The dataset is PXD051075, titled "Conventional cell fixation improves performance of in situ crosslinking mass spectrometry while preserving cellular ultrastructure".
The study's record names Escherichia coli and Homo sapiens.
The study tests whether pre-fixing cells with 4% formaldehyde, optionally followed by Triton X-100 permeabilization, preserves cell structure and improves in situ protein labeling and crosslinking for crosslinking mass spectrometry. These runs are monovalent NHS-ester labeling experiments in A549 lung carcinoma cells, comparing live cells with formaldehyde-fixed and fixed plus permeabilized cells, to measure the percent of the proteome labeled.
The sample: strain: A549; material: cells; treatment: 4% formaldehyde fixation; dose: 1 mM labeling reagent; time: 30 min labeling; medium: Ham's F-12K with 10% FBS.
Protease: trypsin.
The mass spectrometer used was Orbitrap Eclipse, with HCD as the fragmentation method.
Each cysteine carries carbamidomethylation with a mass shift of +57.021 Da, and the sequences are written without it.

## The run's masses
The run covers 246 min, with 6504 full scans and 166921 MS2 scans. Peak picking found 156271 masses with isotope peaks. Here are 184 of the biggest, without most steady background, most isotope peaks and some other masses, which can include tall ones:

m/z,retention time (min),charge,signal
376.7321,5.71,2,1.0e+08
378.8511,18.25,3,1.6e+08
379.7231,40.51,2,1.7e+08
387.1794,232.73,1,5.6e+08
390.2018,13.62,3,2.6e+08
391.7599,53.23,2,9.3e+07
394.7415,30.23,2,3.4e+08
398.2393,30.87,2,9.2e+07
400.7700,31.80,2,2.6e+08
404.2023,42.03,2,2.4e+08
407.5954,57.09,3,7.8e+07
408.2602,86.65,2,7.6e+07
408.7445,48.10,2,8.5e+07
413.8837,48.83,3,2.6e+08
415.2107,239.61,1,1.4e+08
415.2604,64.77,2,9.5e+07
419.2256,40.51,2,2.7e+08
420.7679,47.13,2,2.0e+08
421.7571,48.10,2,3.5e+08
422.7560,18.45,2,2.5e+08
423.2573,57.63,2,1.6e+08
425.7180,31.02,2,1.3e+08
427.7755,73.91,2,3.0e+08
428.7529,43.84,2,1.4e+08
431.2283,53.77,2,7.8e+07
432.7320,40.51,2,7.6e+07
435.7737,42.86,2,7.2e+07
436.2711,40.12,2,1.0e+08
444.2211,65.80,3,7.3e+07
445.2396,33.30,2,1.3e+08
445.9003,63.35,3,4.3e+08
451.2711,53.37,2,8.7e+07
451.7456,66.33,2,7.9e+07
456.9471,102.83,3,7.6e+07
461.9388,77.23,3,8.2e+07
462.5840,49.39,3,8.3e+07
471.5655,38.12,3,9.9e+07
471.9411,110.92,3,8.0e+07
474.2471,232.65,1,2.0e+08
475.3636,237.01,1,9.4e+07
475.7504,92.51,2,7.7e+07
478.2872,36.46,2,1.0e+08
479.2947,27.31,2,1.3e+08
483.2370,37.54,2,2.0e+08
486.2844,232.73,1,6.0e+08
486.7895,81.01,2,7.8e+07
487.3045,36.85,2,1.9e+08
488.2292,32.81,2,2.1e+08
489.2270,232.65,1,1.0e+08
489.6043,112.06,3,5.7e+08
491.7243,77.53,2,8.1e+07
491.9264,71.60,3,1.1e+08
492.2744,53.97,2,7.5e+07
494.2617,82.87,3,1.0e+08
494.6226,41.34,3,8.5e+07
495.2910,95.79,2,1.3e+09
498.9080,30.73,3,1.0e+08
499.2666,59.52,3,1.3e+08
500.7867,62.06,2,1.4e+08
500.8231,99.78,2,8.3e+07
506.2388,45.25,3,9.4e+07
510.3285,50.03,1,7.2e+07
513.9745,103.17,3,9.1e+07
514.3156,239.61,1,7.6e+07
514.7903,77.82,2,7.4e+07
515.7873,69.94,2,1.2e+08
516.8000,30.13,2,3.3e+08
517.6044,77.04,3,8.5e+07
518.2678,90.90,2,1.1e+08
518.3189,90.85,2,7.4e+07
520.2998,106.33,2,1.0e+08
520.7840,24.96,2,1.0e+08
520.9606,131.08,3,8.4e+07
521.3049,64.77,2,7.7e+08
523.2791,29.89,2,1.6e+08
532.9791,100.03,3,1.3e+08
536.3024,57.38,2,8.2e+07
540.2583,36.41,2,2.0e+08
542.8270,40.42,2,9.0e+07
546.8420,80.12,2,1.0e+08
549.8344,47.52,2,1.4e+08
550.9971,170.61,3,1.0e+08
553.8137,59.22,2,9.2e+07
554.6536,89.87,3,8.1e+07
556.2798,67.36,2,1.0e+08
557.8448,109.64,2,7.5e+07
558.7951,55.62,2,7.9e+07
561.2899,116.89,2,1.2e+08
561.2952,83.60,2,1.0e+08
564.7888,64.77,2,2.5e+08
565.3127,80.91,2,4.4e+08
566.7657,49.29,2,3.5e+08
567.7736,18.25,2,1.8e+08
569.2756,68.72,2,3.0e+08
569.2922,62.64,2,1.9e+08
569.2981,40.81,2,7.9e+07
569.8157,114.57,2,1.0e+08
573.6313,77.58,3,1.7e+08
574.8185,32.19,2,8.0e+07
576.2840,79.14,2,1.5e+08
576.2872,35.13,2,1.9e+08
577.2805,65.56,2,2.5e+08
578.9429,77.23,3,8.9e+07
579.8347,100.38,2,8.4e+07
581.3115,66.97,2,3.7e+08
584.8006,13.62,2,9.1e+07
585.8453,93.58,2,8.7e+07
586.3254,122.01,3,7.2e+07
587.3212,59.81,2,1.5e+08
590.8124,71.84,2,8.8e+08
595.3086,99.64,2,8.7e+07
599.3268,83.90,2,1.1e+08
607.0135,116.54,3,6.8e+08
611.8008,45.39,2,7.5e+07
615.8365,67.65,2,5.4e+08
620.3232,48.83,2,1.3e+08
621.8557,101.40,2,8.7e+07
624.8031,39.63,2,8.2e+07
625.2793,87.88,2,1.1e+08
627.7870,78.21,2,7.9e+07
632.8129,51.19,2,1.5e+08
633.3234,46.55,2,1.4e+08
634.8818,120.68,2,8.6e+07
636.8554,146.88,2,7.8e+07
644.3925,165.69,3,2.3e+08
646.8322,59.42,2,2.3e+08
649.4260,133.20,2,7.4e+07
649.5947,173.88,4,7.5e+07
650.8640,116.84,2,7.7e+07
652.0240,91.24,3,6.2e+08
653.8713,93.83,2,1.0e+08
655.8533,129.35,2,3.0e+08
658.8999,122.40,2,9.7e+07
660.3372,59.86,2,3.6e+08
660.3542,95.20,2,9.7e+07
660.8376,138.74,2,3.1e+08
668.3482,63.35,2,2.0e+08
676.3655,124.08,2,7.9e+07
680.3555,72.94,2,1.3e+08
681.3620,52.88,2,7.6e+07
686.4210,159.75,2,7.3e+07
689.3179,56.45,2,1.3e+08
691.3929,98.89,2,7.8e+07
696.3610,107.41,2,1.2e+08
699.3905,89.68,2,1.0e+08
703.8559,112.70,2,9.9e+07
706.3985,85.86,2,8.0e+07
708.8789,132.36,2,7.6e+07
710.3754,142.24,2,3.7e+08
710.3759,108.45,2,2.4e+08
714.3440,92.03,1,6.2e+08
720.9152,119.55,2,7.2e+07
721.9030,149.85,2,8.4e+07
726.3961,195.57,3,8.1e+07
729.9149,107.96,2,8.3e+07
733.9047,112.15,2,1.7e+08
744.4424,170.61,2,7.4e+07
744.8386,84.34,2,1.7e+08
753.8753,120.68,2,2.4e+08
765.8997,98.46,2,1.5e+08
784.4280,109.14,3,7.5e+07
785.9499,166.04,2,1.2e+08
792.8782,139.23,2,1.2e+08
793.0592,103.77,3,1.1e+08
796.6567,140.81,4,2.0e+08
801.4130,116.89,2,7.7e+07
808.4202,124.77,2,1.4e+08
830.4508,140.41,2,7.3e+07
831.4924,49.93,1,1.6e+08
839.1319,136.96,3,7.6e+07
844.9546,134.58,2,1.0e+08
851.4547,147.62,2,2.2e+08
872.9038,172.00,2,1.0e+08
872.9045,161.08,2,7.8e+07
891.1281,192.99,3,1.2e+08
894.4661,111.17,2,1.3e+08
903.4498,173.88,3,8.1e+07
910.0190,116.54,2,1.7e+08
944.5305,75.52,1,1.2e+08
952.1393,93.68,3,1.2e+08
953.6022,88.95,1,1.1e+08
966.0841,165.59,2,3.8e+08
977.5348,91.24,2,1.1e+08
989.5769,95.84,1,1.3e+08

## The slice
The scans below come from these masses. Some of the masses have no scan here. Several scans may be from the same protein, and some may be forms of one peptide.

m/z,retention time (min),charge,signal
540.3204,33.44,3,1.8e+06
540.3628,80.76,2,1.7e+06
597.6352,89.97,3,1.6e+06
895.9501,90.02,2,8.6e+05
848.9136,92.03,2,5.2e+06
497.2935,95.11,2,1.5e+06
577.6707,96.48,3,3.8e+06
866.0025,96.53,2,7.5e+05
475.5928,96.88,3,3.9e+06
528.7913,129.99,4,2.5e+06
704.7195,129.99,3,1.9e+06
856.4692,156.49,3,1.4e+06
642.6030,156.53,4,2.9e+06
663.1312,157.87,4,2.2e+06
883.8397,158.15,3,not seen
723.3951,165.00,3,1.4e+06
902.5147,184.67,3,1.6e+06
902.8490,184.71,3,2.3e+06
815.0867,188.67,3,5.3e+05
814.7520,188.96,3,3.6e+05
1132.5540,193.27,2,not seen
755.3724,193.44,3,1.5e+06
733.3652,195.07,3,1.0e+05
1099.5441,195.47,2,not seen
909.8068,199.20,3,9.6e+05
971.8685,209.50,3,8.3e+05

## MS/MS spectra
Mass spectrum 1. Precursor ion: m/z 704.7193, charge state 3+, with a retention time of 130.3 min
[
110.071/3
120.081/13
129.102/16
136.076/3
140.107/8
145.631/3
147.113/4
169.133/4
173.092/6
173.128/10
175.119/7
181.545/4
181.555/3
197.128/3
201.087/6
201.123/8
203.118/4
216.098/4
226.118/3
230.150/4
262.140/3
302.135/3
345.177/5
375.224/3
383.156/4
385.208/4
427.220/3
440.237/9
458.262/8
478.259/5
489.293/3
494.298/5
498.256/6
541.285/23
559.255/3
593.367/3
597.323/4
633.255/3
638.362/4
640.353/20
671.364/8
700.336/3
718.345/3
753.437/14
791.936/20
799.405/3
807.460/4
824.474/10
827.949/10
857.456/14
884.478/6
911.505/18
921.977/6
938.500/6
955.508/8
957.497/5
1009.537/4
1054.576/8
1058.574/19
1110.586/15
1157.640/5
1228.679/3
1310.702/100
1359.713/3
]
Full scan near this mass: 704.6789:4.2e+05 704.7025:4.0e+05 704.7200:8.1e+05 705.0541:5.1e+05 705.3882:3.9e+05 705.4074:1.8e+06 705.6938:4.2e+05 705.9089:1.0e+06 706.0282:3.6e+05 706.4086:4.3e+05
Potential peptides:
- TKDLPVTEAVFSALVTGHAR - very strong
Identified fragments: 541.29 -> y5 | 640.35 -> y6 | 1058.57 -> y10 | 911.51 -> y9 | 753.44 -> y7 | 120.08 -> Imm-F | 827.95 -> y16++ | 824.47 -> y8 | 173.13 -> int. VT-CO | 440.24 -> y4 | 201.12 -> int. VT | 955.51 -> b9 | 1054.58 -> b10 | 458.26 -> b4 | 175.12 -> y1 | 201.09 -> int. EA | 884.48 -> b8 | 498.26 -> int. PVTEA | 173.09 -> b3++ | 1157.64 -> y11 | 345.18 -> b3 | 478.26 -> b9++ | 230.15 -> b2 | 169.13 -> int. PV-CO | 597.32 -> int. PVTEAV | 197.13 -> int. PV | 1359.71 -> b13 | 1228.68 -> y12 | 302.14 -> int. TEA | 262.14 -> y5-H2O++ | 110.07 -> Imm-H | 427.22 -> int. PVTE

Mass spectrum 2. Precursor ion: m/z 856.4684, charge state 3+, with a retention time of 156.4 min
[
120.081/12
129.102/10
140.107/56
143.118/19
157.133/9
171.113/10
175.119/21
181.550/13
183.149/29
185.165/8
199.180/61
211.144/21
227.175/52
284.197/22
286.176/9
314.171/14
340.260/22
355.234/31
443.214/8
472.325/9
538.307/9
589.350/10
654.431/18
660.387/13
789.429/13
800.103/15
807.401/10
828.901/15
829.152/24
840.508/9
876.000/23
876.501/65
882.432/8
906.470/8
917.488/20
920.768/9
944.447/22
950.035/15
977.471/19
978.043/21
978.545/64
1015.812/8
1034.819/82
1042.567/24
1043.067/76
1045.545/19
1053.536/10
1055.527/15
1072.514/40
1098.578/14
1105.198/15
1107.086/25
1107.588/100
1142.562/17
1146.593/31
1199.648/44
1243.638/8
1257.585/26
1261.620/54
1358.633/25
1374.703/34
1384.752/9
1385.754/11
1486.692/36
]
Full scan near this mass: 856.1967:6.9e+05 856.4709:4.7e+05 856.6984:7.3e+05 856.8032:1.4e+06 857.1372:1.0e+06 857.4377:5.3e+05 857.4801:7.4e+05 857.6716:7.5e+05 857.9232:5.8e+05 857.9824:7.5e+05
Potential peptides:
- AVK[+56.0262]EEGFPIRPHYFWPLLVGR - weak
Identified fragments: 355.23 -> b3 | 1107.09 -> y18++ | 1042.57 -> y17++ | 876.00 -> y14++ | 175.12 -> y1 | 978.04 -> y16++ | 143.12 -> a2 | 654.43 -> y6 | 1098.58 -> y18-NH3++ | 120.08 -> Imm-F | 1385.75 -> y11 isotope | 171.11 -> b2 | 1384.75 -> y11 | 840.51 -> y7

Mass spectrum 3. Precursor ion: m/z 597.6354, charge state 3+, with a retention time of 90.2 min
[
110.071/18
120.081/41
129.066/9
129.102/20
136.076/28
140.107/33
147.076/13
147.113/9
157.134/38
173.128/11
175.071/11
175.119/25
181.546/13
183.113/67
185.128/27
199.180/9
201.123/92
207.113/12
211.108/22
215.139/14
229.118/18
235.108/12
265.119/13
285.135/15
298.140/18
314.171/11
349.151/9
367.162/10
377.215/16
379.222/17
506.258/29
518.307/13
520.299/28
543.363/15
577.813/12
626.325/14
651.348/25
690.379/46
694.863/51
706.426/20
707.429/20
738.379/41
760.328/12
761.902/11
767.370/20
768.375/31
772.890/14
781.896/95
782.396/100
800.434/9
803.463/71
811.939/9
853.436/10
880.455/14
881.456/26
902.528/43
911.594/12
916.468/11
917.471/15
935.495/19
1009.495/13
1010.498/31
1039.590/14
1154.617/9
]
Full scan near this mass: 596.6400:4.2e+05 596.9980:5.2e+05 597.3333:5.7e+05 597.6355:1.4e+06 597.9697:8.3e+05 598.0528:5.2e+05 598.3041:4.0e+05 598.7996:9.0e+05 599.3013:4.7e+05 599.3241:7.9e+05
Potential peptides:
- EVSSSFDHVIK[+56.0262]ETTR - strong
Identified fragments: 782.40 -> y13++ isotope | 781.90 -> y13++ | 201.12 -> a2 | 803.46 -> y6 | 694.86 -> y11++ | 690.38 -> y5 | 902.53 -> y7 | 120.08 -> Imm-F | 738.38 -> y12++ | 506.26 -> y4 | 520.30 -> y8++ | 175.12 -> y1 | 651.35 -> y10++ | 211.11 -> b2-H2O | 110.07 -> Imm-H | 298.14 -> b3-H2O | 229.12 -> b2 | 377.22 -> y3 | 1039.59 -> y8 | 772.89 -> y13-H2O++ | 147.08 -> int. SS-CO | 235.11 -> int. SF | 577.81 -> y9++ | 207.11 -> int. SF-CO | 314.17 -> int. K[+56.0262]E | 175.07 -> int. SS | 1154.62 -> y9

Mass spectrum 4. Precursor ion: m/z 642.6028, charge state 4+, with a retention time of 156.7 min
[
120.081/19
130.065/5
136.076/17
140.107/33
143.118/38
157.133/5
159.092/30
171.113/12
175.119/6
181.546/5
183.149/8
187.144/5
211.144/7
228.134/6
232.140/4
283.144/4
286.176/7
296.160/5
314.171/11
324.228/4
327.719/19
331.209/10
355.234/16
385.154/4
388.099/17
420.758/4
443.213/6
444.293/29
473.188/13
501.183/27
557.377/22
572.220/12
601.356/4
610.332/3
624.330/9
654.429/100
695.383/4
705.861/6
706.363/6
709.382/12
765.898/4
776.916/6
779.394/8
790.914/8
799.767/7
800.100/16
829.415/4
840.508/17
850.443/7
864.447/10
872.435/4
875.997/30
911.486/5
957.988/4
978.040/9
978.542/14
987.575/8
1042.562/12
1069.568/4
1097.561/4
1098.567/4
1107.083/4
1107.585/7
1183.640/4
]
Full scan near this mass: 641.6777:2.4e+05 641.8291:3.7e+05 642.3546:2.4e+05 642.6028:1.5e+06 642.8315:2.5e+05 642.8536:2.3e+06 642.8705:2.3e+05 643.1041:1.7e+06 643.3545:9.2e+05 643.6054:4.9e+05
Potential peptides:
- AVK[+56.0262]EEGFPIRPHYFWPLLVGR - strong
Identified fragments: 654.43 -> y6 | 143.12 -> a2 | 876.00 -> y14++ | 159.09 -> Imm-W | 444.29 -> y4 | 557.38 -> y5 | 120.08 -> Imm-F | 327.72 -> y6++ | 840.51 -> y7 | 136.08 -> Imm-Y | 800.10 -> y19+++ isotope | 355.23 -> b3 | 978.54 -> y16++ isotope | 1042.56 -> y17++ | 171.11 -> b2 | 709.38 -> b12++ | 314.17 -> int. K[+56.0262]E | 331.21 -> y3 | 864.45 -> b14++ | 978.04 -> y16++ | 183.15 -> int. PI-CO | 790.91 -> b13++ | 987.58 -> y8 | 286.18 -> int. K[+56.0262]E-CO | 1107.59 -> y18++ isotope | 211.14 -> int. PI | 799.77 -> y19+++ | 175.12 -> y1 | 443.21 -> int. K[+56.0262]EE | 296.16 -> int. K[+56.0262]E-H2O | 695.38 -> y17+++ | 601.36 -> int. PIRPH | 324.23 -> int. PLL | 1107.08 -> y18++ | 1098.57 -> y18-NH3++ | 1183.64 -> b10 | 232.14 -> y2 | 420.76 -> y7++

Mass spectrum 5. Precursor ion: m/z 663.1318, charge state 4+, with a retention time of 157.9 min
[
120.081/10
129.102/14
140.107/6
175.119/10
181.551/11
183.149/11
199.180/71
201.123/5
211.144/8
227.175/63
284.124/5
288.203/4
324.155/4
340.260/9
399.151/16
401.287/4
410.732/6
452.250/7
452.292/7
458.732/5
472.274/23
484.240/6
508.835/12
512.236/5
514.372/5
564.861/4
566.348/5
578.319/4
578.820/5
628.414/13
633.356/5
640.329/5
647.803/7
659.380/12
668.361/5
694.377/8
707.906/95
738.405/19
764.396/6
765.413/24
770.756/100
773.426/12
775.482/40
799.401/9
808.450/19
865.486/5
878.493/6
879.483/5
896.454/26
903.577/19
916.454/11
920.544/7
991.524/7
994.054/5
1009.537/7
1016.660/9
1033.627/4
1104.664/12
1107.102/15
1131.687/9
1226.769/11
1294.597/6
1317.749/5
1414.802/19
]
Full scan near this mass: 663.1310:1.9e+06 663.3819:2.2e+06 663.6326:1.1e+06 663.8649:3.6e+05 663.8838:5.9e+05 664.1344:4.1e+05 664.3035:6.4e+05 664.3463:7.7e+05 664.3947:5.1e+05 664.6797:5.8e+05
Potential peptides:
- IILPPEKELAMPGEDLKFNLILR - very strong
Identified fragments: 770.76 -> y20+++ | 707.91 -> y12++ | 199.18 -> a2 | 227.18 -> b2 | 775.48 -> y6 | 472.27 -> y12+++ | 738.41 -> y19+++ | 808.45 -> y21+++ | 903.58 -> y7 | 1414.80 -> y12 | 399.15 -> int. PGED | 1107.10 -> y19++ | 628.41 -> y5 | 659.38 -> y11++ | 1104.66 -> b10 | 773.43 -> y13++ | 508.84 -> y8++ | 183.15 -> int. LP-CO | 120.08 -> Imm-F | 175.12 -> y1 | 1016.66 -> y8 | 340.26 -> b3 | 1131.69 -> y9 | 211.14 -> int. LP | 694.38 -> int. PPEKEL | 920.54 -> b8 | 452.25 -> int. PPEK | 452.29 -> y7++ | 484.24 -> int. PEKE | 994.05 -> y17++ | 566.35 -> y9++ | 865.49 -> y15++ | 284.12 -> int. PGE | 1317.75 -> y11 | 514.37 -> y4 | 640.33 -> int. PGEDLK | 512.24 -> int. PGEDL | 668.36 -> int. PEKELA | 324.16 -> int. PPE | 578.32 -> y20++++ | 288.20 -> y2 | 1033.63 -> b9 | 401.29 -> y3

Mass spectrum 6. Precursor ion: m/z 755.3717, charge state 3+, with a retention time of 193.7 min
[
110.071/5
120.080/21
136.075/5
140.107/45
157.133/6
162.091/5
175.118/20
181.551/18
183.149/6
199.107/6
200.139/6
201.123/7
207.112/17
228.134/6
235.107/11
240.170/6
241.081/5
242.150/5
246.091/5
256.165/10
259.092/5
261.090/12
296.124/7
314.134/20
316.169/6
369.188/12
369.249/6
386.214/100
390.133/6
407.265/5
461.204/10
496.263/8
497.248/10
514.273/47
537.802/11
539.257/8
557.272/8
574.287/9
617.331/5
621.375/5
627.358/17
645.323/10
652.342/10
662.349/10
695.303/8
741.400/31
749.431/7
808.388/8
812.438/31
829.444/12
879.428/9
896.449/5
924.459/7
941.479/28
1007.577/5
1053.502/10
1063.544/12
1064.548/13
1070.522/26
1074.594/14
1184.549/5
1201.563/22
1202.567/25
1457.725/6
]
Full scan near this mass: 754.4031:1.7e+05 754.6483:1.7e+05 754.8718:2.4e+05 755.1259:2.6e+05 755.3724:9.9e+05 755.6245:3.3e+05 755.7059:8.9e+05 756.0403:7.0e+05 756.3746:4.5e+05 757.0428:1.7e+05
Potential peptides:
- FSPTDFLAK[+56.0262]MEEANIQPNR - strong
Identified fragments: 386.21 -> y3 | 514.27 -> y4 | 741.40 -> y6 | 812.44 -> y7 | 941.48 -> y8 | 1070.52 -> y9 | 1202.57 -> y10 isotope | 1201.56 -> y10 | 120.08 -> Imm-F | 314.13 -> int. PTD | 175.12 -> y1 | 627.36 -> y5 | 207.11 -> a2 | 1064.55 -> b9 isotope | 1063.54 -> b9 | 261.09 -> int. ME | 369.19 -> y3-NH3 | 235.11 -> b2 | 497.25 -> y4-NH3 | 461.20 -> int. PTDF | 1053.50 -> y9-NH3 | 256.17 -> int. AK[+56.0262] | 645.32 -> int. PTDFLA | 574.29 -> int. PTDFL | 879.43 -> b8 | 695.30 -> b6 | 496.26 -> y4-H2O | 808.39 -> b7 | 924.46 -> y8-NH3 | 296.12 -> int. PTD-H2O | 369.25 -> int. LAK[+56.0262] | 228.13 -> int. NI | 199.11 -> int. PT | 200.14 -> int. NI-CO | 390.13 -> int. MEE | 316.17 -> int. K[+56.0262]M | 259.09 -> int. EE | 241.08 -> int. EE-H2O | 242.15 -> int. IQ

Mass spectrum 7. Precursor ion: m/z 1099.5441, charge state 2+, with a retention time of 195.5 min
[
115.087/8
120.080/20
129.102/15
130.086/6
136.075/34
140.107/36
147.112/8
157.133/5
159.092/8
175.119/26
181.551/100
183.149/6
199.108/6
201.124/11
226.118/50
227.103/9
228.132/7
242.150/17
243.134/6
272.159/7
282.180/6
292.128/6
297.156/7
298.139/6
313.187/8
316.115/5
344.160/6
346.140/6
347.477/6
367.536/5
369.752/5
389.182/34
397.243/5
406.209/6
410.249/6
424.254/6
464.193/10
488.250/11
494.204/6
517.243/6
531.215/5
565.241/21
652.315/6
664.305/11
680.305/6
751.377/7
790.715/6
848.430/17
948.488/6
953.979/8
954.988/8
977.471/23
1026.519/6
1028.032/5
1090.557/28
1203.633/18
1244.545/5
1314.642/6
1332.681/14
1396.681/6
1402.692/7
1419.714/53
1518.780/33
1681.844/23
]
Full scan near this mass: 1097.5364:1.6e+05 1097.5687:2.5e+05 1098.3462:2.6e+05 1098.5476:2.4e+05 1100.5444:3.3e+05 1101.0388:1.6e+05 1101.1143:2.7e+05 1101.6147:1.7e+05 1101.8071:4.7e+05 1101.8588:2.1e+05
Potential peptides:
- AGYPQYVSEILEK[+56.0262]VTCER - strong
Identified fragments: 1419.71 -> y11 | 226.12 -> int. PQ | 136.08 -> Imm-Y | 389.18 -> b4 | 1518.78 -> y12 | 1090.56 -> y8 | 175.12 -> y1 | 977.47 -> y7 | 1681.84 -> y13 | 565.24 -> y4 | 1203.63 -> y9 | 848.43 -> y6 | 1332.68 -> y10 | 488.25 -> int. PQYV | 201.12 -> int. VT | 664.31 -> y5 | 464.19 -> y3 | 953.98 -> y15++ | 1402.69 -> y11-NH3 | 751.38 -> y12-NH3++ | 243.13 -> int. EI | 1026.52 -> y16-H2O++ | 517.24 -> b5 | 292.13 -> b3 | 680.31 -> b6

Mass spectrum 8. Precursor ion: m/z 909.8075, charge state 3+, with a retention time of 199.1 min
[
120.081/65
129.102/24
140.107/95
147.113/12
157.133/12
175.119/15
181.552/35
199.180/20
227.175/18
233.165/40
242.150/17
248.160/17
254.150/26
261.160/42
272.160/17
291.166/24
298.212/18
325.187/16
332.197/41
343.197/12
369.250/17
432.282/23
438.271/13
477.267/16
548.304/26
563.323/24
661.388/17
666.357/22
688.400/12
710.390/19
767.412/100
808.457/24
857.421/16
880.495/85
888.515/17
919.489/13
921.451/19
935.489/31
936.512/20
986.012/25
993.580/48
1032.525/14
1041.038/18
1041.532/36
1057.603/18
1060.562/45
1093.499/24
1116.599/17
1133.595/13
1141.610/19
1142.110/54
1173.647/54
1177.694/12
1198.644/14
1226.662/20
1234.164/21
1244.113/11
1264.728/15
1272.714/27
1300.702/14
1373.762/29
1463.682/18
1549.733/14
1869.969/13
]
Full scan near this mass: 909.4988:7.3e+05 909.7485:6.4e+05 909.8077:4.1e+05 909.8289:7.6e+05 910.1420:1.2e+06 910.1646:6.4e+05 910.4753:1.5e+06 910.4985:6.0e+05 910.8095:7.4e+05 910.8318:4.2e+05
Potential peptides:
- LIASYCNVGDIEGASK[+56.0262]ILGFMK[+56.0262]TK - strong
Identified fragments: 767.41 -> y6 | 880.50 -> y7 | 120.08 -> Imm-F | 993.58 -> y8 | 254.15 -> int. IAS-H2O | 548.30 -> b5 | 129.10 -> y1-H2O | 563.32 -> y4 | 1093.50 -> b10 | 432.28 -> y3 | 199.18 -> a2 | 921.45 -> b8 | 710.39 -> y5 | 227.18 -> b2 | 298.21 -> b3 | 1463.68 -> b14 | 248.16 -> y2 | 272.16 -> int. IAS | 325.19 -> int. ASK[+56.0262]-H2O | 1264.73 -> y10 | 1177.69 -> y9 | 343.20 -> int. ASK[+56.0262] | 147.11 -> y1

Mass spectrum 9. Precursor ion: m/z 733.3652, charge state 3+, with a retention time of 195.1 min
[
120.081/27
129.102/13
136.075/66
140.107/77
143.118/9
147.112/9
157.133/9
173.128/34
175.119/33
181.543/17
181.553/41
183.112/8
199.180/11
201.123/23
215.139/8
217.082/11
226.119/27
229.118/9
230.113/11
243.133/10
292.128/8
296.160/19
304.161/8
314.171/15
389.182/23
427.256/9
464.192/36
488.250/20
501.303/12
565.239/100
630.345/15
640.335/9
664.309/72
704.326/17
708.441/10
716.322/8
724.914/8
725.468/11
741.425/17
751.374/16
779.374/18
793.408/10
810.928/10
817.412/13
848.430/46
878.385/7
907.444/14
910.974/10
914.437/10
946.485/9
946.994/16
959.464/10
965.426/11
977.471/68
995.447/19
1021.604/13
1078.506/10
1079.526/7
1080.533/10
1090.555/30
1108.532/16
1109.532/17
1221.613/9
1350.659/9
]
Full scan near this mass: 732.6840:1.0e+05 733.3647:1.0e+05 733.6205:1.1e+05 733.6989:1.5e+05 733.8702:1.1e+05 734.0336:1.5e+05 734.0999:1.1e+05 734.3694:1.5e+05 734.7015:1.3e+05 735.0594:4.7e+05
The same neutral mass as scan 7, in a different charge state and at about the same time. Shared peaks include that scan's b4, y1, y3, y4, y5, y6, y7 and y8.
Potential peptides:
- AGYPQYVSEILEK[+56.0262]VTCER - strong
Identified fragments: 565.24 -> y4 | 664.31 -> y5 | 977.47 -> y7 | 136.08 -> Imm-Y | 848.43 -> y6 | 464.19 -> y3 | 173.13 -> int. VT-CO | 175.12 -> y1 | 1090.56 -> y8 | 226.12 -> int. PQ | 201.12 -> int. VT | 389.18 -> b4 | 488.25 -> int. PQYV | 995.45 -> b9 | 296.16 -> int. EK[+56.0262]-H2O | 779.37 -> b7 | 704.33 -> int. PQYVSE | 1109.53 -> b10 isotope | 1108.53 -> b10 | 751.37 -> a7 | 314.17 -> int. EK[+56.0262] | 217.08 -> int. SE | 243.13 -> int. EI | 1080.53 -> a10 | 959.46 -> y7-H2O | 1221.61 -> b11 | 1350.66 -> b12 | 427.26 -> int. LEK[+56.0262] | 304.16 -> y2 | 292.13 -> b3 | 215.14 -> int. EI-CO | 183.11 -> int. VT-H2O

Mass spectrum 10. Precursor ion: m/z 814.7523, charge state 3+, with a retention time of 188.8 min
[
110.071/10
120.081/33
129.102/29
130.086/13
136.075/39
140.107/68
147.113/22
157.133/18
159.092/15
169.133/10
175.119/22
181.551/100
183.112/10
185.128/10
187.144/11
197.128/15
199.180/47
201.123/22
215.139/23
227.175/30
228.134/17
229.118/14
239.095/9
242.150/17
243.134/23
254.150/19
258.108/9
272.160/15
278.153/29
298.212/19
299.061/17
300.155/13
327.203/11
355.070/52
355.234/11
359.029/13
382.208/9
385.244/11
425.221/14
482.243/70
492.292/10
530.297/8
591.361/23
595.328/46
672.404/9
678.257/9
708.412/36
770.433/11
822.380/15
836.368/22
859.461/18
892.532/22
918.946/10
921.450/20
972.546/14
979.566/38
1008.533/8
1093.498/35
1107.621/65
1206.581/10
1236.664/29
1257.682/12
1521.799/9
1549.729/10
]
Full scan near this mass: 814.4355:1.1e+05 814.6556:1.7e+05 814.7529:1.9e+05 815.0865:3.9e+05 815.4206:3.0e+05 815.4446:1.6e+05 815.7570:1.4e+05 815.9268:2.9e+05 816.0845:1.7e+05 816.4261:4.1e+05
Against scan 8, this peptide measures about 285.17 Da lighter. Recurring here: scan 8's b2, b3, b8, b10 and y1. Shifted by that mass: that scan's y4 to 278.15 (y2 here), y5 to 425.22 (y3 here), y6 to 482.24 (y4 here), y7 to 595.33 (y5 here), y8 to 708.41 (y6 here).
Potential peptides:
- LIASYCNVGDIEGASK[+56.0262]ILGFMK - strong
Identified fragments: 482.24 -> y4 | 1107.62 -> y10 | 199.18 -> a2 | 595.33 -> y5 | 136.08 -> Imm-Y | 979.57 -> y8 | 708.41 -> y6 | 1093.50 -> b10 | 120.08 -> Imm-F | 227.18 -> b2 | 129.10 -> y1-H2O | 278.15 -> y2 | 1236.66 -> y11 | 215.14 -> int. IE-CO | 243.13 -> int. IE | 147.11 -> y1 | 892.53 -> y7 | 201.12 -> int. DI-CO | 921.45 -> b8 | 298.21 -> b3 | 254.15 -> int. SK[+56.0262]-H2O | 157.13 -> int. IA-CO | 272.16 -> int. SK[+56.0262] | 822.38 -> b7 | 229.12 -> int. DI | 425.22 -> y3 | 300.16 -> int. IEG | 130.09 -> y1-NH3 | 385.24 -> b4 | 1206.58 -> b11 | 185.13 -> int. IA | 1521.80 -> y14 | 258.11 -> int. EGA | 530.30 -> b5-H2O

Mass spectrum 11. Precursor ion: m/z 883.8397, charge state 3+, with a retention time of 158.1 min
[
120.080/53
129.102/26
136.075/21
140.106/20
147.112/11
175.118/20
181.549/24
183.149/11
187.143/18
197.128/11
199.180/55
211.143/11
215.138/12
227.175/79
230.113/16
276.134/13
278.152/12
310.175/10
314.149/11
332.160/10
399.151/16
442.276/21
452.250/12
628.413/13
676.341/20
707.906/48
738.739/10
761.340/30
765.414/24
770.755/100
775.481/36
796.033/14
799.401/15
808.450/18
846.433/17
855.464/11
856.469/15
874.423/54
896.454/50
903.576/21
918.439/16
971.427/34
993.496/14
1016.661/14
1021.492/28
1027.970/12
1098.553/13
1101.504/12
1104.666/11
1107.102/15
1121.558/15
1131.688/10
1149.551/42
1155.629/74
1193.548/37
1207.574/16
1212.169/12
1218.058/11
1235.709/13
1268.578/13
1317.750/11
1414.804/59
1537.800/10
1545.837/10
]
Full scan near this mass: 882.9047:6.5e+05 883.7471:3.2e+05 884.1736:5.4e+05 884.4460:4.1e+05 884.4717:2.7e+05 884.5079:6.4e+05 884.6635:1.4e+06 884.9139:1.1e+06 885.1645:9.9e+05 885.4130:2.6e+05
The same neutral mass as scan 5, in a different charge state and at about the same time. Shared peaks include that scan's y8, y9, y11, y12, y12++, y19++, y20+++ and y21+++.
Potential peptides:
- IILPPEKELAMPGEDLKFNLILR - very strong
Identified fragments: 770.76 -> y20+++ | 227.18 -> b2 | 1155.63 -> y20++ | 1414.80 -> y12 | 199.18 -> a2 | 120.08 -> Imm-F | 707.91 -> y12++ | 775.48 -> y6 | 903.58 -> y7 | 175.12 -> y1 | 808.45 -> y21+++ | 399.15 -> int. PGED | 1107.10 -> y19++ | 1016.66 -> y8 | 628.41 -> y5 | 1235.71 -> b11 | 1212.17 -> y21++ | 452.25 -> int. PPEK | 1104.67 -> b10 | 1317.75 -> y11 | 1545.84 -> y13 | 1131.69 -> y9
Probable co-eluting peptide: FRCPEALFQPSFLGMESCGIHETTFNSIMK (4+), giving 147.11 -> y1 | 278.15 -> y2 | 761.34 -> b6 | 874.42 -> b7 | 1021.49 -> b8 | 1149.55 -> b9 | 1207.57 -> y10

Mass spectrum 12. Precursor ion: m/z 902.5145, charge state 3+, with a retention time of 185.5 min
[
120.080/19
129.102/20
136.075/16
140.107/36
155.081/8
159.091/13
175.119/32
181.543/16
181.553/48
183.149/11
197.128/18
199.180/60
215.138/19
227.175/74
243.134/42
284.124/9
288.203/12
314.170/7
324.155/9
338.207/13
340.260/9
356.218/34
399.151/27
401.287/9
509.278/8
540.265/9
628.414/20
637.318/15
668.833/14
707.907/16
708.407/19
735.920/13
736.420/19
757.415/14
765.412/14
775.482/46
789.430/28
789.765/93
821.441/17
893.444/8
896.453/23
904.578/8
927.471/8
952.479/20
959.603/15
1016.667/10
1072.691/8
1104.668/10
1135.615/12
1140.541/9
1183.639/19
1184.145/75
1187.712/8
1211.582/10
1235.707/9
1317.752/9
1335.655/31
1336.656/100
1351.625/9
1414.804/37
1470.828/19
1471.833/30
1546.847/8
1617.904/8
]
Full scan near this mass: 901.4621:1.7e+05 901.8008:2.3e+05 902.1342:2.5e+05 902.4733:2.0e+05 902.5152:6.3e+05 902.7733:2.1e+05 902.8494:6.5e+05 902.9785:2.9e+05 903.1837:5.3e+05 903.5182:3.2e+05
Compared with scan 5, this peptide measures about 56.02 Da heavier. The peaks in common include that scan's b2, b3, b10, y1, y2, y3, y5 and y6. Shifted by that mass, divided by the ion's charge: that scan's y7 to 959.60, y8 to 1072.69, y9 to 1187.71, y12 to 1470.83, y12++ to 735.92.
Potential peptides:
- IILPPEKELAMPGEDLK[+56.0262]FNLILR - strong
Identified fragments: 227.18 -> b2 | 199.18 -> a2 | 775.48 -> y6 | 175.12 -> y1 | 1471.83 -> y12 isotope | 789.43 -> y20+++ | 399.15 -> int. PGED | 628.41 -> y5 | 736.42 -> y12++ isotope | 1183.64 -> y20++ | 120.08 -> Imm-F | 1470.83 -> y12 | 959.60 -> y7 | 735.92 -> y12++ | 288.20 -> y2 | 1104.67 -> b10 | 324.16 -> int. PPE | 284.12 -> int. PGE | 340.26 -> b3 | 1235.71 -> b11 | 401.29 -> y3 | 1187.71 -> y9 | 1072.69 -> y8 | 314.17 -> int. ELA

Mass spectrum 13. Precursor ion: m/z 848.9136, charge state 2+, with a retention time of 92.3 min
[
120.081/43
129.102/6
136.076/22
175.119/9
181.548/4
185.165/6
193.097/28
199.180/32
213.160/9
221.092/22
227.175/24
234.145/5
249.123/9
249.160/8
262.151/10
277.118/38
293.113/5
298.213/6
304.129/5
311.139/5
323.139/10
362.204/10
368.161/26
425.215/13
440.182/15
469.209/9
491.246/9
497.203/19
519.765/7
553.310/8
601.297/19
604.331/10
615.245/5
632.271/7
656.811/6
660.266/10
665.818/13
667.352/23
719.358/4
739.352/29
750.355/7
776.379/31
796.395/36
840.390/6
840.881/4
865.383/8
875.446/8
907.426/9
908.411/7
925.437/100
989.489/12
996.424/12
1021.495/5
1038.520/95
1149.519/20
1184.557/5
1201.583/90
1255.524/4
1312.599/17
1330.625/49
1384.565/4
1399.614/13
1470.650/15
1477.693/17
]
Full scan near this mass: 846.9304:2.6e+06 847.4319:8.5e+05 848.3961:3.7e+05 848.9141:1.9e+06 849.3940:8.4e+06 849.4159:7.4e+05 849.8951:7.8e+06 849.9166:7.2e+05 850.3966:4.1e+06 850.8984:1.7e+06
Against scan 10, this peptide measures about 745.42 Da lighter. Shared peaks include that scan's b2 and b3. Moved by the same mass: that scan's y8 to 234.15 (y2 here), y10 to 362.20 (y4 here), y11 to 491.25 (y5 here), y14 to 776.38 (y8 here).
Potential peptides:
- LIASYCNVGDIEGASK - very strong
Identified fragments: 199.18 -> a2 | 776.38 -> y8 | 227.18 -> b2 | 136.08 -> Imm-Y | 1149.52 -> y11 | 1470.65 -> y14 | 1399.61 -> y13 | 989.49 -> y10 | 362.20 -> y4 | 604.33 -> y6 | 491.25 -> y5 | 875.45 -> y9 | 298.21 -> b3 | 129.10 -> y1-H2O | 234.15 -> y2 | 719.36 -> y7
Probable co-eluting peptide: GYFEYIEENKYSR (2+), giving 175.12 -> y1 | 221.09 -> b2 | 262.15 -> y2 | 368.16 -> b3 | 425.22 -> y3 | 497.20 -> b4 | 553.31 -> y4 | 660.27 -> b5 | 667.35 -> y5 | 796.40 -> y6 | 925.44 -> y7 | 1038.52 -> y8 | 1201.58 -> y9 | 1330.63 -> y10 | 1477.69 -> y11

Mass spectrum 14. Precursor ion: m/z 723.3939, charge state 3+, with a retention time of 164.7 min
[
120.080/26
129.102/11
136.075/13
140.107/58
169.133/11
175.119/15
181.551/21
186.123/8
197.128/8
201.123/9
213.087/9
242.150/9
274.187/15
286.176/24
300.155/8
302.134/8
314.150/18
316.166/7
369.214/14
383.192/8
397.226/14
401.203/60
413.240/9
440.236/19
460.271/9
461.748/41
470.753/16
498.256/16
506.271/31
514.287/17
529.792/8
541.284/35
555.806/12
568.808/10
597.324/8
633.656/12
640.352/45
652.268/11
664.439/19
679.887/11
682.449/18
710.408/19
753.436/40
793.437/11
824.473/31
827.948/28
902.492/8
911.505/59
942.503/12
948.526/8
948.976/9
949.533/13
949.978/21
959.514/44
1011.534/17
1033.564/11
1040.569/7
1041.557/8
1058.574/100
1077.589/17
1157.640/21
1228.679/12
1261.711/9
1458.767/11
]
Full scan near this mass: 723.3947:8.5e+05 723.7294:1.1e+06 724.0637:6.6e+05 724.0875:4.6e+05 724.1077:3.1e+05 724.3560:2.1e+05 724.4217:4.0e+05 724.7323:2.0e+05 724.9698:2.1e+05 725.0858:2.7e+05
Relative to scan 1, the neutral mass is about 56.02 Da heavier. The peaks in common include scan 1's y6, y7, y8, y9, y10, y11, y12 and y16++. Moved by the same mass, divided by the ion's charge: that scan's b2 to 286.18, b3 to 401.20, b4 to 514.29, b9 to 1011.53, b9++ to 506.27.
Potential peptides:
- TK[+56.0262]DLPVTEAVFSALVTGHAR - moderate
Identified fragments: 1058.57 -> y10 | 401.20 -> b3 | 911.51 -> y9 | 640.35 -> y6 | 461.75 -> b8-H2O++ | 753.44 -> y7 | 541.28 -> y5 | 506.27 -> b9++ | 824.47 -> y8 | 827.95 -> y16++ | 120.08 -> Imm-F | 286.18 -> b2 | 1157.64 -> y11 | 710.41 -> b6 | 440.24 -> y4 | 1011.53 -> b9 | 514.29 -> b4 | 498.26 -> int. PVTEA | 470.75 -> b8++ | 175.12 -> y1 | 397.23 -> b7-H2O++ | 555.81 -> b10++ | 1228.68 -> y12 | 793.44 -> b7-H2O | 1458.77 -> y14 | 169.13 -> int. PV-CO | 201.12 -> int. VT | 413.24 -> int. K[+56.0262]DL | 597.32 -> int. PVTEAV | 529.79 -> y10++ | 197.13 -> int. PV | 300.16 -> int. K[+56.0262]D | 302.13 -> int. TEA | 383.19 -> b3-H2O | 1040.57 -> y10-H2O

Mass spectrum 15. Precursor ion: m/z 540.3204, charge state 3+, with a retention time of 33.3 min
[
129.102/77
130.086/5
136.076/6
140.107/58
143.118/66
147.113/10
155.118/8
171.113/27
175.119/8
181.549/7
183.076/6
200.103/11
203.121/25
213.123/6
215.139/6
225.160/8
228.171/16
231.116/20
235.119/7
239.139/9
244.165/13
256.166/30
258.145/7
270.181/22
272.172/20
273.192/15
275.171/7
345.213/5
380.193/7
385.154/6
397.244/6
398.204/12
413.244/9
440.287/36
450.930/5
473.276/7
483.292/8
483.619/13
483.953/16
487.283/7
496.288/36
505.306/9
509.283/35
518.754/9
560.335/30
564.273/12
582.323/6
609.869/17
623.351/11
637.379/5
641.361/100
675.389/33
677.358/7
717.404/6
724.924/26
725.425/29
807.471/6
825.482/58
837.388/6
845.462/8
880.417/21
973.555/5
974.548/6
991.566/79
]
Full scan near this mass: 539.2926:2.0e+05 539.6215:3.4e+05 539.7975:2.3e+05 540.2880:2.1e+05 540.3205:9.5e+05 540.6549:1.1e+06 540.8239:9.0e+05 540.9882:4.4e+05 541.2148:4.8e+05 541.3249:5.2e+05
Potential peptides:
- GLVMVKPGSIKPHQK - very strong
Identified fragments: 991.57 -> y9 | 129.10 -> y1-H2O | 143.12 -> a2 | 496.29 -> y9++ | 509.28 -> y4 | 675.39 -> y12++ | 560.34 -> y10++ | 725.43 -> y13++ isotope | 171.11 -> b2 | 724.92 -> y13++ | 270.18 -> b3 | 609.87 -> y11++ | 483.95 -> y13+++ isotope | 483.62 -> y13+++ | 147.11 -> y1 | 483.29 -> int. PGSIK | 258.15 -> y2-NH3 | 487.28 -> y9-H2O++ | 275.17 -> y2 | 974.55 -> y9-NH3 | 637.38 -> y5 | 973.56 -> y9-H2O | 130.09 -> y1-NH3

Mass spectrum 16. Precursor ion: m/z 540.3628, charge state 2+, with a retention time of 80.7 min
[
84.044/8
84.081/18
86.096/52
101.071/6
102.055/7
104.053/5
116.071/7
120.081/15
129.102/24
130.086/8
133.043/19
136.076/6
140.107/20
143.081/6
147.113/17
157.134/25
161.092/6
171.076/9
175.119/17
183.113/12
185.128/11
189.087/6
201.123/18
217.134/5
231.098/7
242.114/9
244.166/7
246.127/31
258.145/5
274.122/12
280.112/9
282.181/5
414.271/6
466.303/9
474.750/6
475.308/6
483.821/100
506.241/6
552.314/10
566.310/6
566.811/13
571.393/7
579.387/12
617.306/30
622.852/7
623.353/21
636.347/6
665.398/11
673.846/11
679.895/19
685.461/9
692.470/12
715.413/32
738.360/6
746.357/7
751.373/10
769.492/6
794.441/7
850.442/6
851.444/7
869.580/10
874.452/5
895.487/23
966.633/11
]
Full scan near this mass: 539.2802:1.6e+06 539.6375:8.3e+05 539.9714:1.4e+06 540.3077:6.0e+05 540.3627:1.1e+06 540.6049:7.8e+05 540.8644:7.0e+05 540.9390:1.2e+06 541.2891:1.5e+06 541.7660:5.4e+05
Potential peptides:
- IPK[+56.0262]K[+56.0262]LLQK - strong
Identified fragments: 483.82 -> y7++ | 86.10 -> Imm-L/I | 129.10 -> y1-H2O | 84.08 -> Imm-K-NH3 | 147.11 -> y1 | 692.47 -> b5 | 579.39 -> b4 | 966.63 -> y7 | 869.58 -> y6 | 466.30 -> int. PK[+56.0262]K[+56.0262] | 685.46 -> y5 | 130.09 -> y1-NH3 | 84.04 -> Imm-Q-NH3 | 101.07 -> Imm-Q | 475.31 -> y7-NH3++ | 258.15 -> y2-NH3

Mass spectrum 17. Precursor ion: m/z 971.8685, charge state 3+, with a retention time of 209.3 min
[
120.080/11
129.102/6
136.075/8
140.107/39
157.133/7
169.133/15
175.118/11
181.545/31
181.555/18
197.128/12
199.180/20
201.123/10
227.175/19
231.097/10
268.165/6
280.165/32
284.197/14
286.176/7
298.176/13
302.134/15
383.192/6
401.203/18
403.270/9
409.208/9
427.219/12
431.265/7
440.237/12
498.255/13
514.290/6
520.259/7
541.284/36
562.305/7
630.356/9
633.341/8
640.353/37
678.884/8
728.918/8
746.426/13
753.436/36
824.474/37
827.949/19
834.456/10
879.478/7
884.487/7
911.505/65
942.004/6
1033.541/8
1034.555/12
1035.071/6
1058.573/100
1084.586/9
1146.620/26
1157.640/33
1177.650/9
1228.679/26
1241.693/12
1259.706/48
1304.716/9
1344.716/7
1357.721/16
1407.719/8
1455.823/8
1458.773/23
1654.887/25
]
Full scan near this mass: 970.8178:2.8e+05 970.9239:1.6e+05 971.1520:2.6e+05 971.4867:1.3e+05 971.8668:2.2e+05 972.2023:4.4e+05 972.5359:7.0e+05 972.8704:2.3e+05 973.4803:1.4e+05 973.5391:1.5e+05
Compared with scan 1, this peptide measures about 801.45 Da heavier. The peaks in common include scan 1's y6, y7, y8, y9, y10, y11, y12 and y16++. Moved by the same mass: scan 1's b3 to 1146.62 (b9 here), b4 to 1259.71 (b10 here).
Potential peptides:
- ILGFMK[+56.0262]TK[+56.0262]DLPVTEAVFSALVTGHAR - strong
Identified fragments: 1058.57 -> y10 | 911.51 -> y9 | 1259.71 -> b10 | 640.35 -> y6 | 824.47 -> y8 | 541.28 -> y5 | 753.44 -> y7 | 1157.64 -> y11 | 280.17 -> int. PVT-H2O | 1228.68 -> y12 | 1146.62 -> b9 | 1654.89 -> y16 | 1458.77 -> y14 | 199.18 -> a2 | 827.95 -> y16++ | 227.18 -> b2 | 401.20 -> int. TK[+56.0262]D | 1357.72 -> y13 | 169.13 -> int. PV-CO | 302.13 -> int. TEA | 284.20 -> b3 | 498.26 -> int. PVTEA | 298.18 -> int. PVT | 746.43 -> b6 | 197.13 -> int. PV | 427.22 -> int. PVTE | 440.24 -> y4 | 1241.69 -> b10-H2O | 120.08 -> Imm-F | 175.12 -> y1 | 834.46 -> b14-H2O++ | 201.12 -> int. VT | 231.10 -> int. TE | 630.36 -> b10++ | 1084.59 -> y20++ | 403.27 -> a4 | 1455.82 -> b12 | 678.88 -> b11++ | 520.26 -> int. GFMK[+56.0262] | 286.18 -> int. K[+56.0262]T | 431.27 -> b4 | 884.49 -> y17++ | 562.31 -> b5 | 514.29 -> int. TK[+56.0262]DL | 383.19 -> int. TK[+56.0262]D-H2O | 268.17 -> int. K[+56.0262]T-H2O | 942.00 -> y18++

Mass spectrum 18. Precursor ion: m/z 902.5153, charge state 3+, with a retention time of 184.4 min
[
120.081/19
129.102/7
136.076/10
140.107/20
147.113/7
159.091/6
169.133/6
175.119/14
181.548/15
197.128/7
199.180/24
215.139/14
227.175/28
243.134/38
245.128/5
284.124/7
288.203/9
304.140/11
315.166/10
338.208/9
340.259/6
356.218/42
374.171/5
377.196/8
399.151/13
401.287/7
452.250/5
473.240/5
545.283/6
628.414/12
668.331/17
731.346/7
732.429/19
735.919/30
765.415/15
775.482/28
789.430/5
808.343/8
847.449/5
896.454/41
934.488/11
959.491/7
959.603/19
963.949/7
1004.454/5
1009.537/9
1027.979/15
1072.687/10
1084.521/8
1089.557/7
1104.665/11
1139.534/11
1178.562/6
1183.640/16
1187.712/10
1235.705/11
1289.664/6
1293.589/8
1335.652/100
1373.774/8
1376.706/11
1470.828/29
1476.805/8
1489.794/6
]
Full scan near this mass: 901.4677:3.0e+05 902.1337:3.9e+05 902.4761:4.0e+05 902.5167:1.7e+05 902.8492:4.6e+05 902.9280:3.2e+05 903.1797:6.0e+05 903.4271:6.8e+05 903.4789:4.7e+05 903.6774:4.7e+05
The same precursor as scan 12. Recurring here: that scan's y6, y7, y8, y9, y12, y12++, y20++ and y20+++.
Potential peptides:
- IILPPEKELAMPGEDLK[+56.0262]FNLILR - strong
Identified fragments: 735.92 -> y12++ | 1470.83 -> y12 | 775.48 -> y6 | 227.18 -> b2 | 199.18 -> a2 | 120.08 -> Imm-F | 959.60 -> y7 | 1183.64 -> y20++ | 175.12 -> y1 | 399.15 -> int. PGED | 628.41 -> y5 | 1104.67 -> b10 | 1235.71 -> b11 | 1187.71 -> y9 | 1072.69 -> y8 | 288.20 -> y2 | 1373.77 -> y11 | 401.29 -> y3 | 284.12 -> int. PGE | 340.26 -> b3 | 789.43 -> y20+++ | 452.25 -> int. PPEK

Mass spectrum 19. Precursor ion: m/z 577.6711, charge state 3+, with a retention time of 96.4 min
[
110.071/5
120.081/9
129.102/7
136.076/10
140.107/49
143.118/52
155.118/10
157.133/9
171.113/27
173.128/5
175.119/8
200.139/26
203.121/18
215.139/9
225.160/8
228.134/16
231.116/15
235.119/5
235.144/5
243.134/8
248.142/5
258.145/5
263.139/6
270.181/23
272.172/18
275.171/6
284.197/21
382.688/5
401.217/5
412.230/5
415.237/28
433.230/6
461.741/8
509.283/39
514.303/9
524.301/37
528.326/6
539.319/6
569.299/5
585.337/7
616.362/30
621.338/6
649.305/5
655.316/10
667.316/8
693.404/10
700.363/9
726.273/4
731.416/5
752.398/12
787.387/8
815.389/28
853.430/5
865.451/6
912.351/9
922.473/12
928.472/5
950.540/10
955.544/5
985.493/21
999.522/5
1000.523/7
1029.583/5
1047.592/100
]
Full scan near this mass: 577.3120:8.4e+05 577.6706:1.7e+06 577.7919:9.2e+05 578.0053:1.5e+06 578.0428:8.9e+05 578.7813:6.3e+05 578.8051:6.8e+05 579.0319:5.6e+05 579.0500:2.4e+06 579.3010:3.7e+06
Against scan 15, the neutral mass is about 112.05 Da heavier. Shared peaks include that scan's b2, b3, y2 and y4. Moved by the same mass, divided by the ion's charge: scan 15's y10++ to 616.36, y12++ to 731.42.
Potential peptides:
- GLVMVK[+56.0262]PGSIK[+56.0262]PHQK - strong
Identified fragments: 1047.59 -> y9 | 143.12 -> a2 | 509.28 -> y4 | 524.30 -> y9++ | 616.36 -> y10++ | 415.24 -> int. MVK[+56.0262] | 171.11 -> b2 | 270.18 -> b3 | 284.20 -> int. VK[+56.0262] | 203.12 -> int. VM-CO | 231.12 -> int. VM | 693.40 -> y5 | 950.54 -> y8 | 514.30 -> int. VMVK[+56.0262] | 129.10 -> y1-H2O | 539.32 -> int. PGSIK[+56.0262] | 275.17 -> y2 | 401.22 -> b4 | 110.07 -> Imm-H | 412.23 -> y3 | 731.42 -> y12++ | 258.15 -> y2-NH3 | 235.12 -> int. PH | 1029.58 -> y9-H2O

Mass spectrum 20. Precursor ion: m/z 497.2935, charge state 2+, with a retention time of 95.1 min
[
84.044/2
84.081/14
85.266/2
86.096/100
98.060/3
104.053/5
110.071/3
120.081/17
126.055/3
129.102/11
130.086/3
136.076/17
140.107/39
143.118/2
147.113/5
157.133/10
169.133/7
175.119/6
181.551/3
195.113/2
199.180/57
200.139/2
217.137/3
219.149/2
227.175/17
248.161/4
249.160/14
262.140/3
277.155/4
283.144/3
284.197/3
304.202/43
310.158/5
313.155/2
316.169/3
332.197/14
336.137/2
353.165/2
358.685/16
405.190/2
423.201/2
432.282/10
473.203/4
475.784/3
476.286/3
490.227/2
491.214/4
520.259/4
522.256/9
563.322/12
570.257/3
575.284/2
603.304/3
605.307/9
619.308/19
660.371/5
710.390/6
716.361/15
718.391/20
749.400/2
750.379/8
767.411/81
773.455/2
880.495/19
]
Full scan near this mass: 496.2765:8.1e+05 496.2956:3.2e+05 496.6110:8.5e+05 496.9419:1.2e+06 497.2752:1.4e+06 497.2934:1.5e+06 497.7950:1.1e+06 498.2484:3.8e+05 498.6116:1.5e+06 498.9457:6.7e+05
Compared with scan 8, the neutral mass is about 1733.83 Da lighter. Shared peaks include that scan's b2, y1, y2, y3, y4, y5, y6 and y7.
Potential peptides:
- ILGFMK[+56.0262]TK - strong
Identified fragments: 86.10 -> Imm-L/I | 767.41 -> y6 | 199.18 -> a2 | 880.50 -> y7 | 120.08 -> Imm-F | 227.18 -> b2 | 84.08 -> Imm-K-NH3 | 563.32 -> y4 | 129.10 -> y1-H2O | 432.28 -> y3 | 750.38 -> y6-NH3 | 710.39 -> y5 | 104.05 -> Imm-M | 147.11 -> y1 | 520.26 -> int. GFMK[+56.0262] | 248.16 -> y2 | 284.20 -> b3 | 316.17 -> int. MK[+56.0262] | 130.09 -> y1-NH3 | 336.14 -> int. GFM | 749.40 -> y6-H2O

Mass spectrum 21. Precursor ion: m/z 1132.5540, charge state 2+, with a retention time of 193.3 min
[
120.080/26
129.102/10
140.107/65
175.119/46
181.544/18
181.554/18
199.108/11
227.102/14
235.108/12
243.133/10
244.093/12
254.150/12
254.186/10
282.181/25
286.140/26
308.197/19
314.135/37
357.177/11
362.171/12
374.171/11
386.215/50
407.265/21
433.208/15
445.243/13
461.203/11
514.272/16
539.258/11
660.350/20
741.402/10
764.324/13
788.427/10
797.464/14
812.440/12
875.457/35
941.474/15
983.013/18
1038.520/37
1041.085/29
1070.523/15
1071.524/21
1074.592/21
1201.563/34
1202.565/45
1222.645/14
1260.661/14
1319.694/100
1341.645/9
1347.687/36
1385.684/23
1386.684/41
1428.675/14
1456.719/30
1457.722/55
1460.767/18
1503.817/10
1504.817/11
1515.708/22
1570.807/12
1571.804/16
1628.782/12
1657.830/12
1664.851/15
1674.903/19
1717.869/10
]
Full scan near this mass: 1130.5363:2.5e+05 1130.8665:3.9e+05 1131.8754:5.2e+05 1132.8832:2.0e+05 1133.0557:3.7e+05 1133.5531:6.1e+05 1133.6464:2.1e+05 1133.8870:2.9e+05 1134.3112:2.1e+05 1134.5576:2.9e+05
Same neutral mass as scan 6, at another charge and at about the same time. The peaks in common include that scan's y1, y3, y4, y6, y7, y8, y9 and y10.
Potential peptides:
- FSPTDFLAK[+56.0262]MEEANIQPNR - strong
Identified fragments: 386.22 -> y3 | 175.12 -> y1 | 1202.57 -> y10 isotope | 314.14 -> int. PTD | 1201.56 -> y10 | 1456.72 -> y12 | 286.14 -> int. SPT | 120.08 -> Imm-F | 1385.68 -> y11 | 514.27 -> y4 | 1070.52 -> y9 | 433.21 -> b4 | 941.47 -> y8 | 235.11 -> b2 | 812.44 -> y7 | 461.20 -> int. PTDF | 741.40 -> y6

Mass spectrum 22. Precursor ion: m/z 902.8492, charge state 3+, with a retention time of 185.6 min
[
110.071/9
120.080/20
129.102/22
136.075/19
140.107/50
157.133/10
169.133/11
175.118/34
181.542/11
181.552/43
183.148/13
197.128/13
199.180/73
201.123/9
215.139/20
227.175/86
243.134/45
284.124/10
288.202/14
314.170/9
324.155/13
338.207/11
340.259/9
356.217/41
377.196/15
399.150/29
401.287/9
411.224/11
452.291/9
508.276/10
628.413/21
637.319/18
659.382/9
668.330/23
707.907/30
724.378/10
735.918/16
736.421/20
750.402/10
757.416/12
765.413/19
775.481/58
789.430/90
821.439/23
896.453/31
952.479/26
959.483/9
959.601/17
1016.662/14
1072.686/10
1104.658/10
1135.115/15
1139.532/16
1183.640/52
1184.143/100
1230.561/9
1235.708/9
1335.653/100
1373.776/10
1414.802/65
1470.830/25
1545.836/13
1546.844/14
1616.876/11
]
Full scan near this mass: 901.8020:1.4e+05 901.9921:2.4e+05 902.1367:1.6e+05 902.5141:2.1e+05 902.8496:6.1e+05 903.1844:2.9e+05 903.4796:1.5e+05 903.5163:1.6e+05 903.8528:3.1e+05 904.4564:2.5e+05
Potential peptides:
- IILPPEK[+56.0262]ELAMPGEDLKFNLILR with an M+1 precursor - weak
- IILPPEKELAMPGEDLK[+56.0262]FNLILR with an M+1 precursor - very weak
Localization is not certain.
Identified fragments under the best match: 1184.14 -> y20++ isotope | 789.43 -> y20+++ | 227.18 -> b2 | 199.18 -> a2 | 1414.80 -> y12 | 775.48 -> y6 | 1183.64 -> y20++ | 175.12 -> y1 | 707.91 -> y12++ | 399.15 -> int. PGED | 628.41 -> y5 | 120.08 -> Imm-F | 637.32 -> int. PPEK[+56.0262]E | 1135.12 -> y19++ | 1546.84 -> y13 isotope | 288.20 -> y2 | 1016.66 -> y8 | 324.16 -> int. PPE | 1545.84 -> y13 | 1616.88 -> y14 | 411.22 -> int. PEK[+56.0262] | 284.12 -> int. PGE | 750.40 -> int. PPEK[+56.0262]EL | 508.28 -> int. PPEK[+56.0262] | 314.17 -> int. ELA | 340.26 -> b3 | 659.38 -> y11++ | 452.29 -> y7++ | 401.29 -> y3

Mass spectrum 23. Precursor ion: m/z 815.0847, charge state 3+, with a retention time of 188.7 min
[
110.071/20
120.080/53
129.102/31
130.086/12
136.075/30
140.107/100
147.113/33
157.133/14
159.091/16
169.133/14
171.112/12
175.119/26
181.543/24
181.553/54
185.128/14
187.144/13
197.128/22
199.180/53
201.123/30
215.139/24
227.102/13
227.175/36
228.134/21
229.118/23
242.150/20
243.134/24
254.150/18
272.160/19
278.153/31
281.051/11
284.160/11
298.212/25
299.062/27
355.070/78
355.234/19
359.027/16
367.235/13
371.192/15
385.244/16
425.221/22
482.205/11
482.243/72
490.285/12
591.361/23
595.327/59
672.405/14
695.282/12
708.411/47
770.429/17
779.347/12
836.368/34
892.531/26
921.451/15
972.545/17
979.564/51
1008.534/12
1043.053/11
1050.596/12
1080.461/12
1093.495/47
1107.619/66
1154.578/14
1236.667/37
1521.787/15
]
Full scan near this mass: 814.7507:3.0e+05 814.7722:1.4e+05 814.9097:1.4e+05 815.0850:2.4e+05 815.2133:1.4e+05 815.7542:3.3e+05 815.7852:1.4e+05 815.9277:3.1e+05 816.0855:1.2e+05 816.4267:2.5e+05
Potential peptides:
- LIASYCNVGDIEGASK[+56.0262]ILGFMK with an M+1 precursor - strong
Identified fragments: 482.24 -> y4 | 1107.62 -> y10 | 595.33 -> y5 | 120.08 -> Imm-F | 199.18 -> a2 | 979.56 -> y8 | 1093.50 -> b10 | 708.41 -> y6 | 1236.67 -> y11 | 227.18 -> b2 | 147.11 -> y1 | 129.10 -> y1-H2O | 278.15 -> y2 | 136.08 -> Imm-Y | 201.12 -> int. DI-CO | 892.53 -> y7 | 298.21 -> b3 | 243.13 -> int. IE | 215.14 -> int. IE-CO | 229.12 -> int. DI | 425.22 -> y3 | 272.16 -> int. SK[+56.0262] | 254.15 -> int. SK[+56.0262]-H2O | 385.24 -> b4 | 1521.79 -> y14 | 921.45 -> b8 | 371.19 -> int. IEGA | 157.13 -> int. IA-CO | 185.13 -> int. IA | 367.24 -> b4-H2O | 130.09 -> y1-NH3 | 171.11 -> int. LG | 1050.60 -> y9 | 490.29 -> y8++

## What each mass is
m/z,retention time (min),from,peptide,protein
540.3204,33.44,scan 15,GLVMVKPGSIKPHQK,TUFM
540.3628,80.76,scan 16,IPK[+56.0262]K[+56.0262]LLQK,LRPPRC
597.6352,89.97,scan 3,EVSSSFDHVIK[+56.0262]ETTR,MTCH2
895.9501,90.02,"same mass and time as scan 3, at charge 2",EVSSSFDHVIK[+56.0262]ETTR,MTCH2
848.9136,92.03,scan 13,LIASYCNVGDIEGASK,LRPPRC
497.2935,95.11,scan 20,ILGFMK[+56.0262]TK,LRPPRC
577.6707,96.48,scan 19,GLVMVK[+56.0262]PGSIK[+56.0262]PHQK,TUFM
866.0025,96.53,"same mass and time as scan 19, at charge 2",GLVMVK[+56.0262]PGSIK[+56.0262]PHQK,TUFM
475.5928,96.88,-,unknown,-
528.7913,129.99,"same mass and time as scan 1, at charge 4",TKDLPVTEAVFSALVTGHAR,LRPPRC
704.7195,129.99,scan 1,TKDLPVTEAVFSALVTGHAR,LRPPRC
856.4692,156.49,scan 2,AVK[+56.0262]EEGFPIRPHYFWPLLVGR (only a guess),"LRPPRC, if the peptide is right"
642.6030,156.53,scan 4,AVK[+56.0262]EEGFPIRPHYFWPLLVGR,LRPPRC
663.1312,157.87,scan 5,IILPPEKELAMPGEDLKFNLILR,TUFM
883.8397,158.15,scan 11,IILPPEKELAMPGEDLKFNLILR,TUFM
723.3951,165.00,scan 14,TK[+56.0262]DLPVTEAVFSALVTGHAR (uncertain),"LRPPRC, if the peptide is right"
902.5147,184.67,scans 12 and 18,IILPPEKELAMPGEDLK[+56.0262]FNLILR,TUFM
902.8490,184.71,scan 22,IILPPEK[+56.0262]ELAMPGEDLKFNLILR with an M+1 precursor (only a guess),"TUFM, if the peptide is right"
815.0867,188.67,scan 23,LIASYCNVGDIEGASK[+56.0262]ILGFMK with an M+1 precursor,LRPPRC
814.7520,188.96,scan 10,LIASYCNVGDIEGASK[+56.0262]ILGFMK,LRPPRC
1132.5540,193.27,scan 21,FSPTDFLAK[+56.0262]MEEANIQPNR,LRPPRC
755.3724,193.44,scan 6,FSPTDFLAK[+56.0262]MEEANIQPNR,LRPPRC
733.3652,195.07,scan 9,AGYPQYVSEILEK[+56.0262]VTCER,LRPPRC
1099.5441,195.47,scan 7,AGYPQYVSEILEK[+56.0262]VTCER,LRPPRC
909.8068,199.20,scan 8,LIASYCNVGDIEGASK[+56.0262]ILGFMK[+56.0262]TK,LRPPRC
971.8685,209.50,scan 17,ILGFMK[+56.0262]TK[+56.0262]DLPVTEAVFSALVTGHAR,LRPPRC

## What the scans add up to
- Scans 1, 4, 6, 7, 8, 9, 10, 13, 16, 17, 20, 21 and 23: 10 peptides of Leucine-rich PPR motif-containing protein, mitochondrial (LRPPRC, P42704). These scans cover residues 100-107, 179-197, 203-244, 315-332 and 429-449 of its 1394 residues. Scans 2 and 14 may belong here too.
- Scans 5, 11, 12, 15, 18 and 19: 2 peptides of Elongation factor Tu, mitochondrial (TUFM, P49411). These scans cover residues 340-354 and 392-414 of its 455 residues. Scan 22 may belong here too.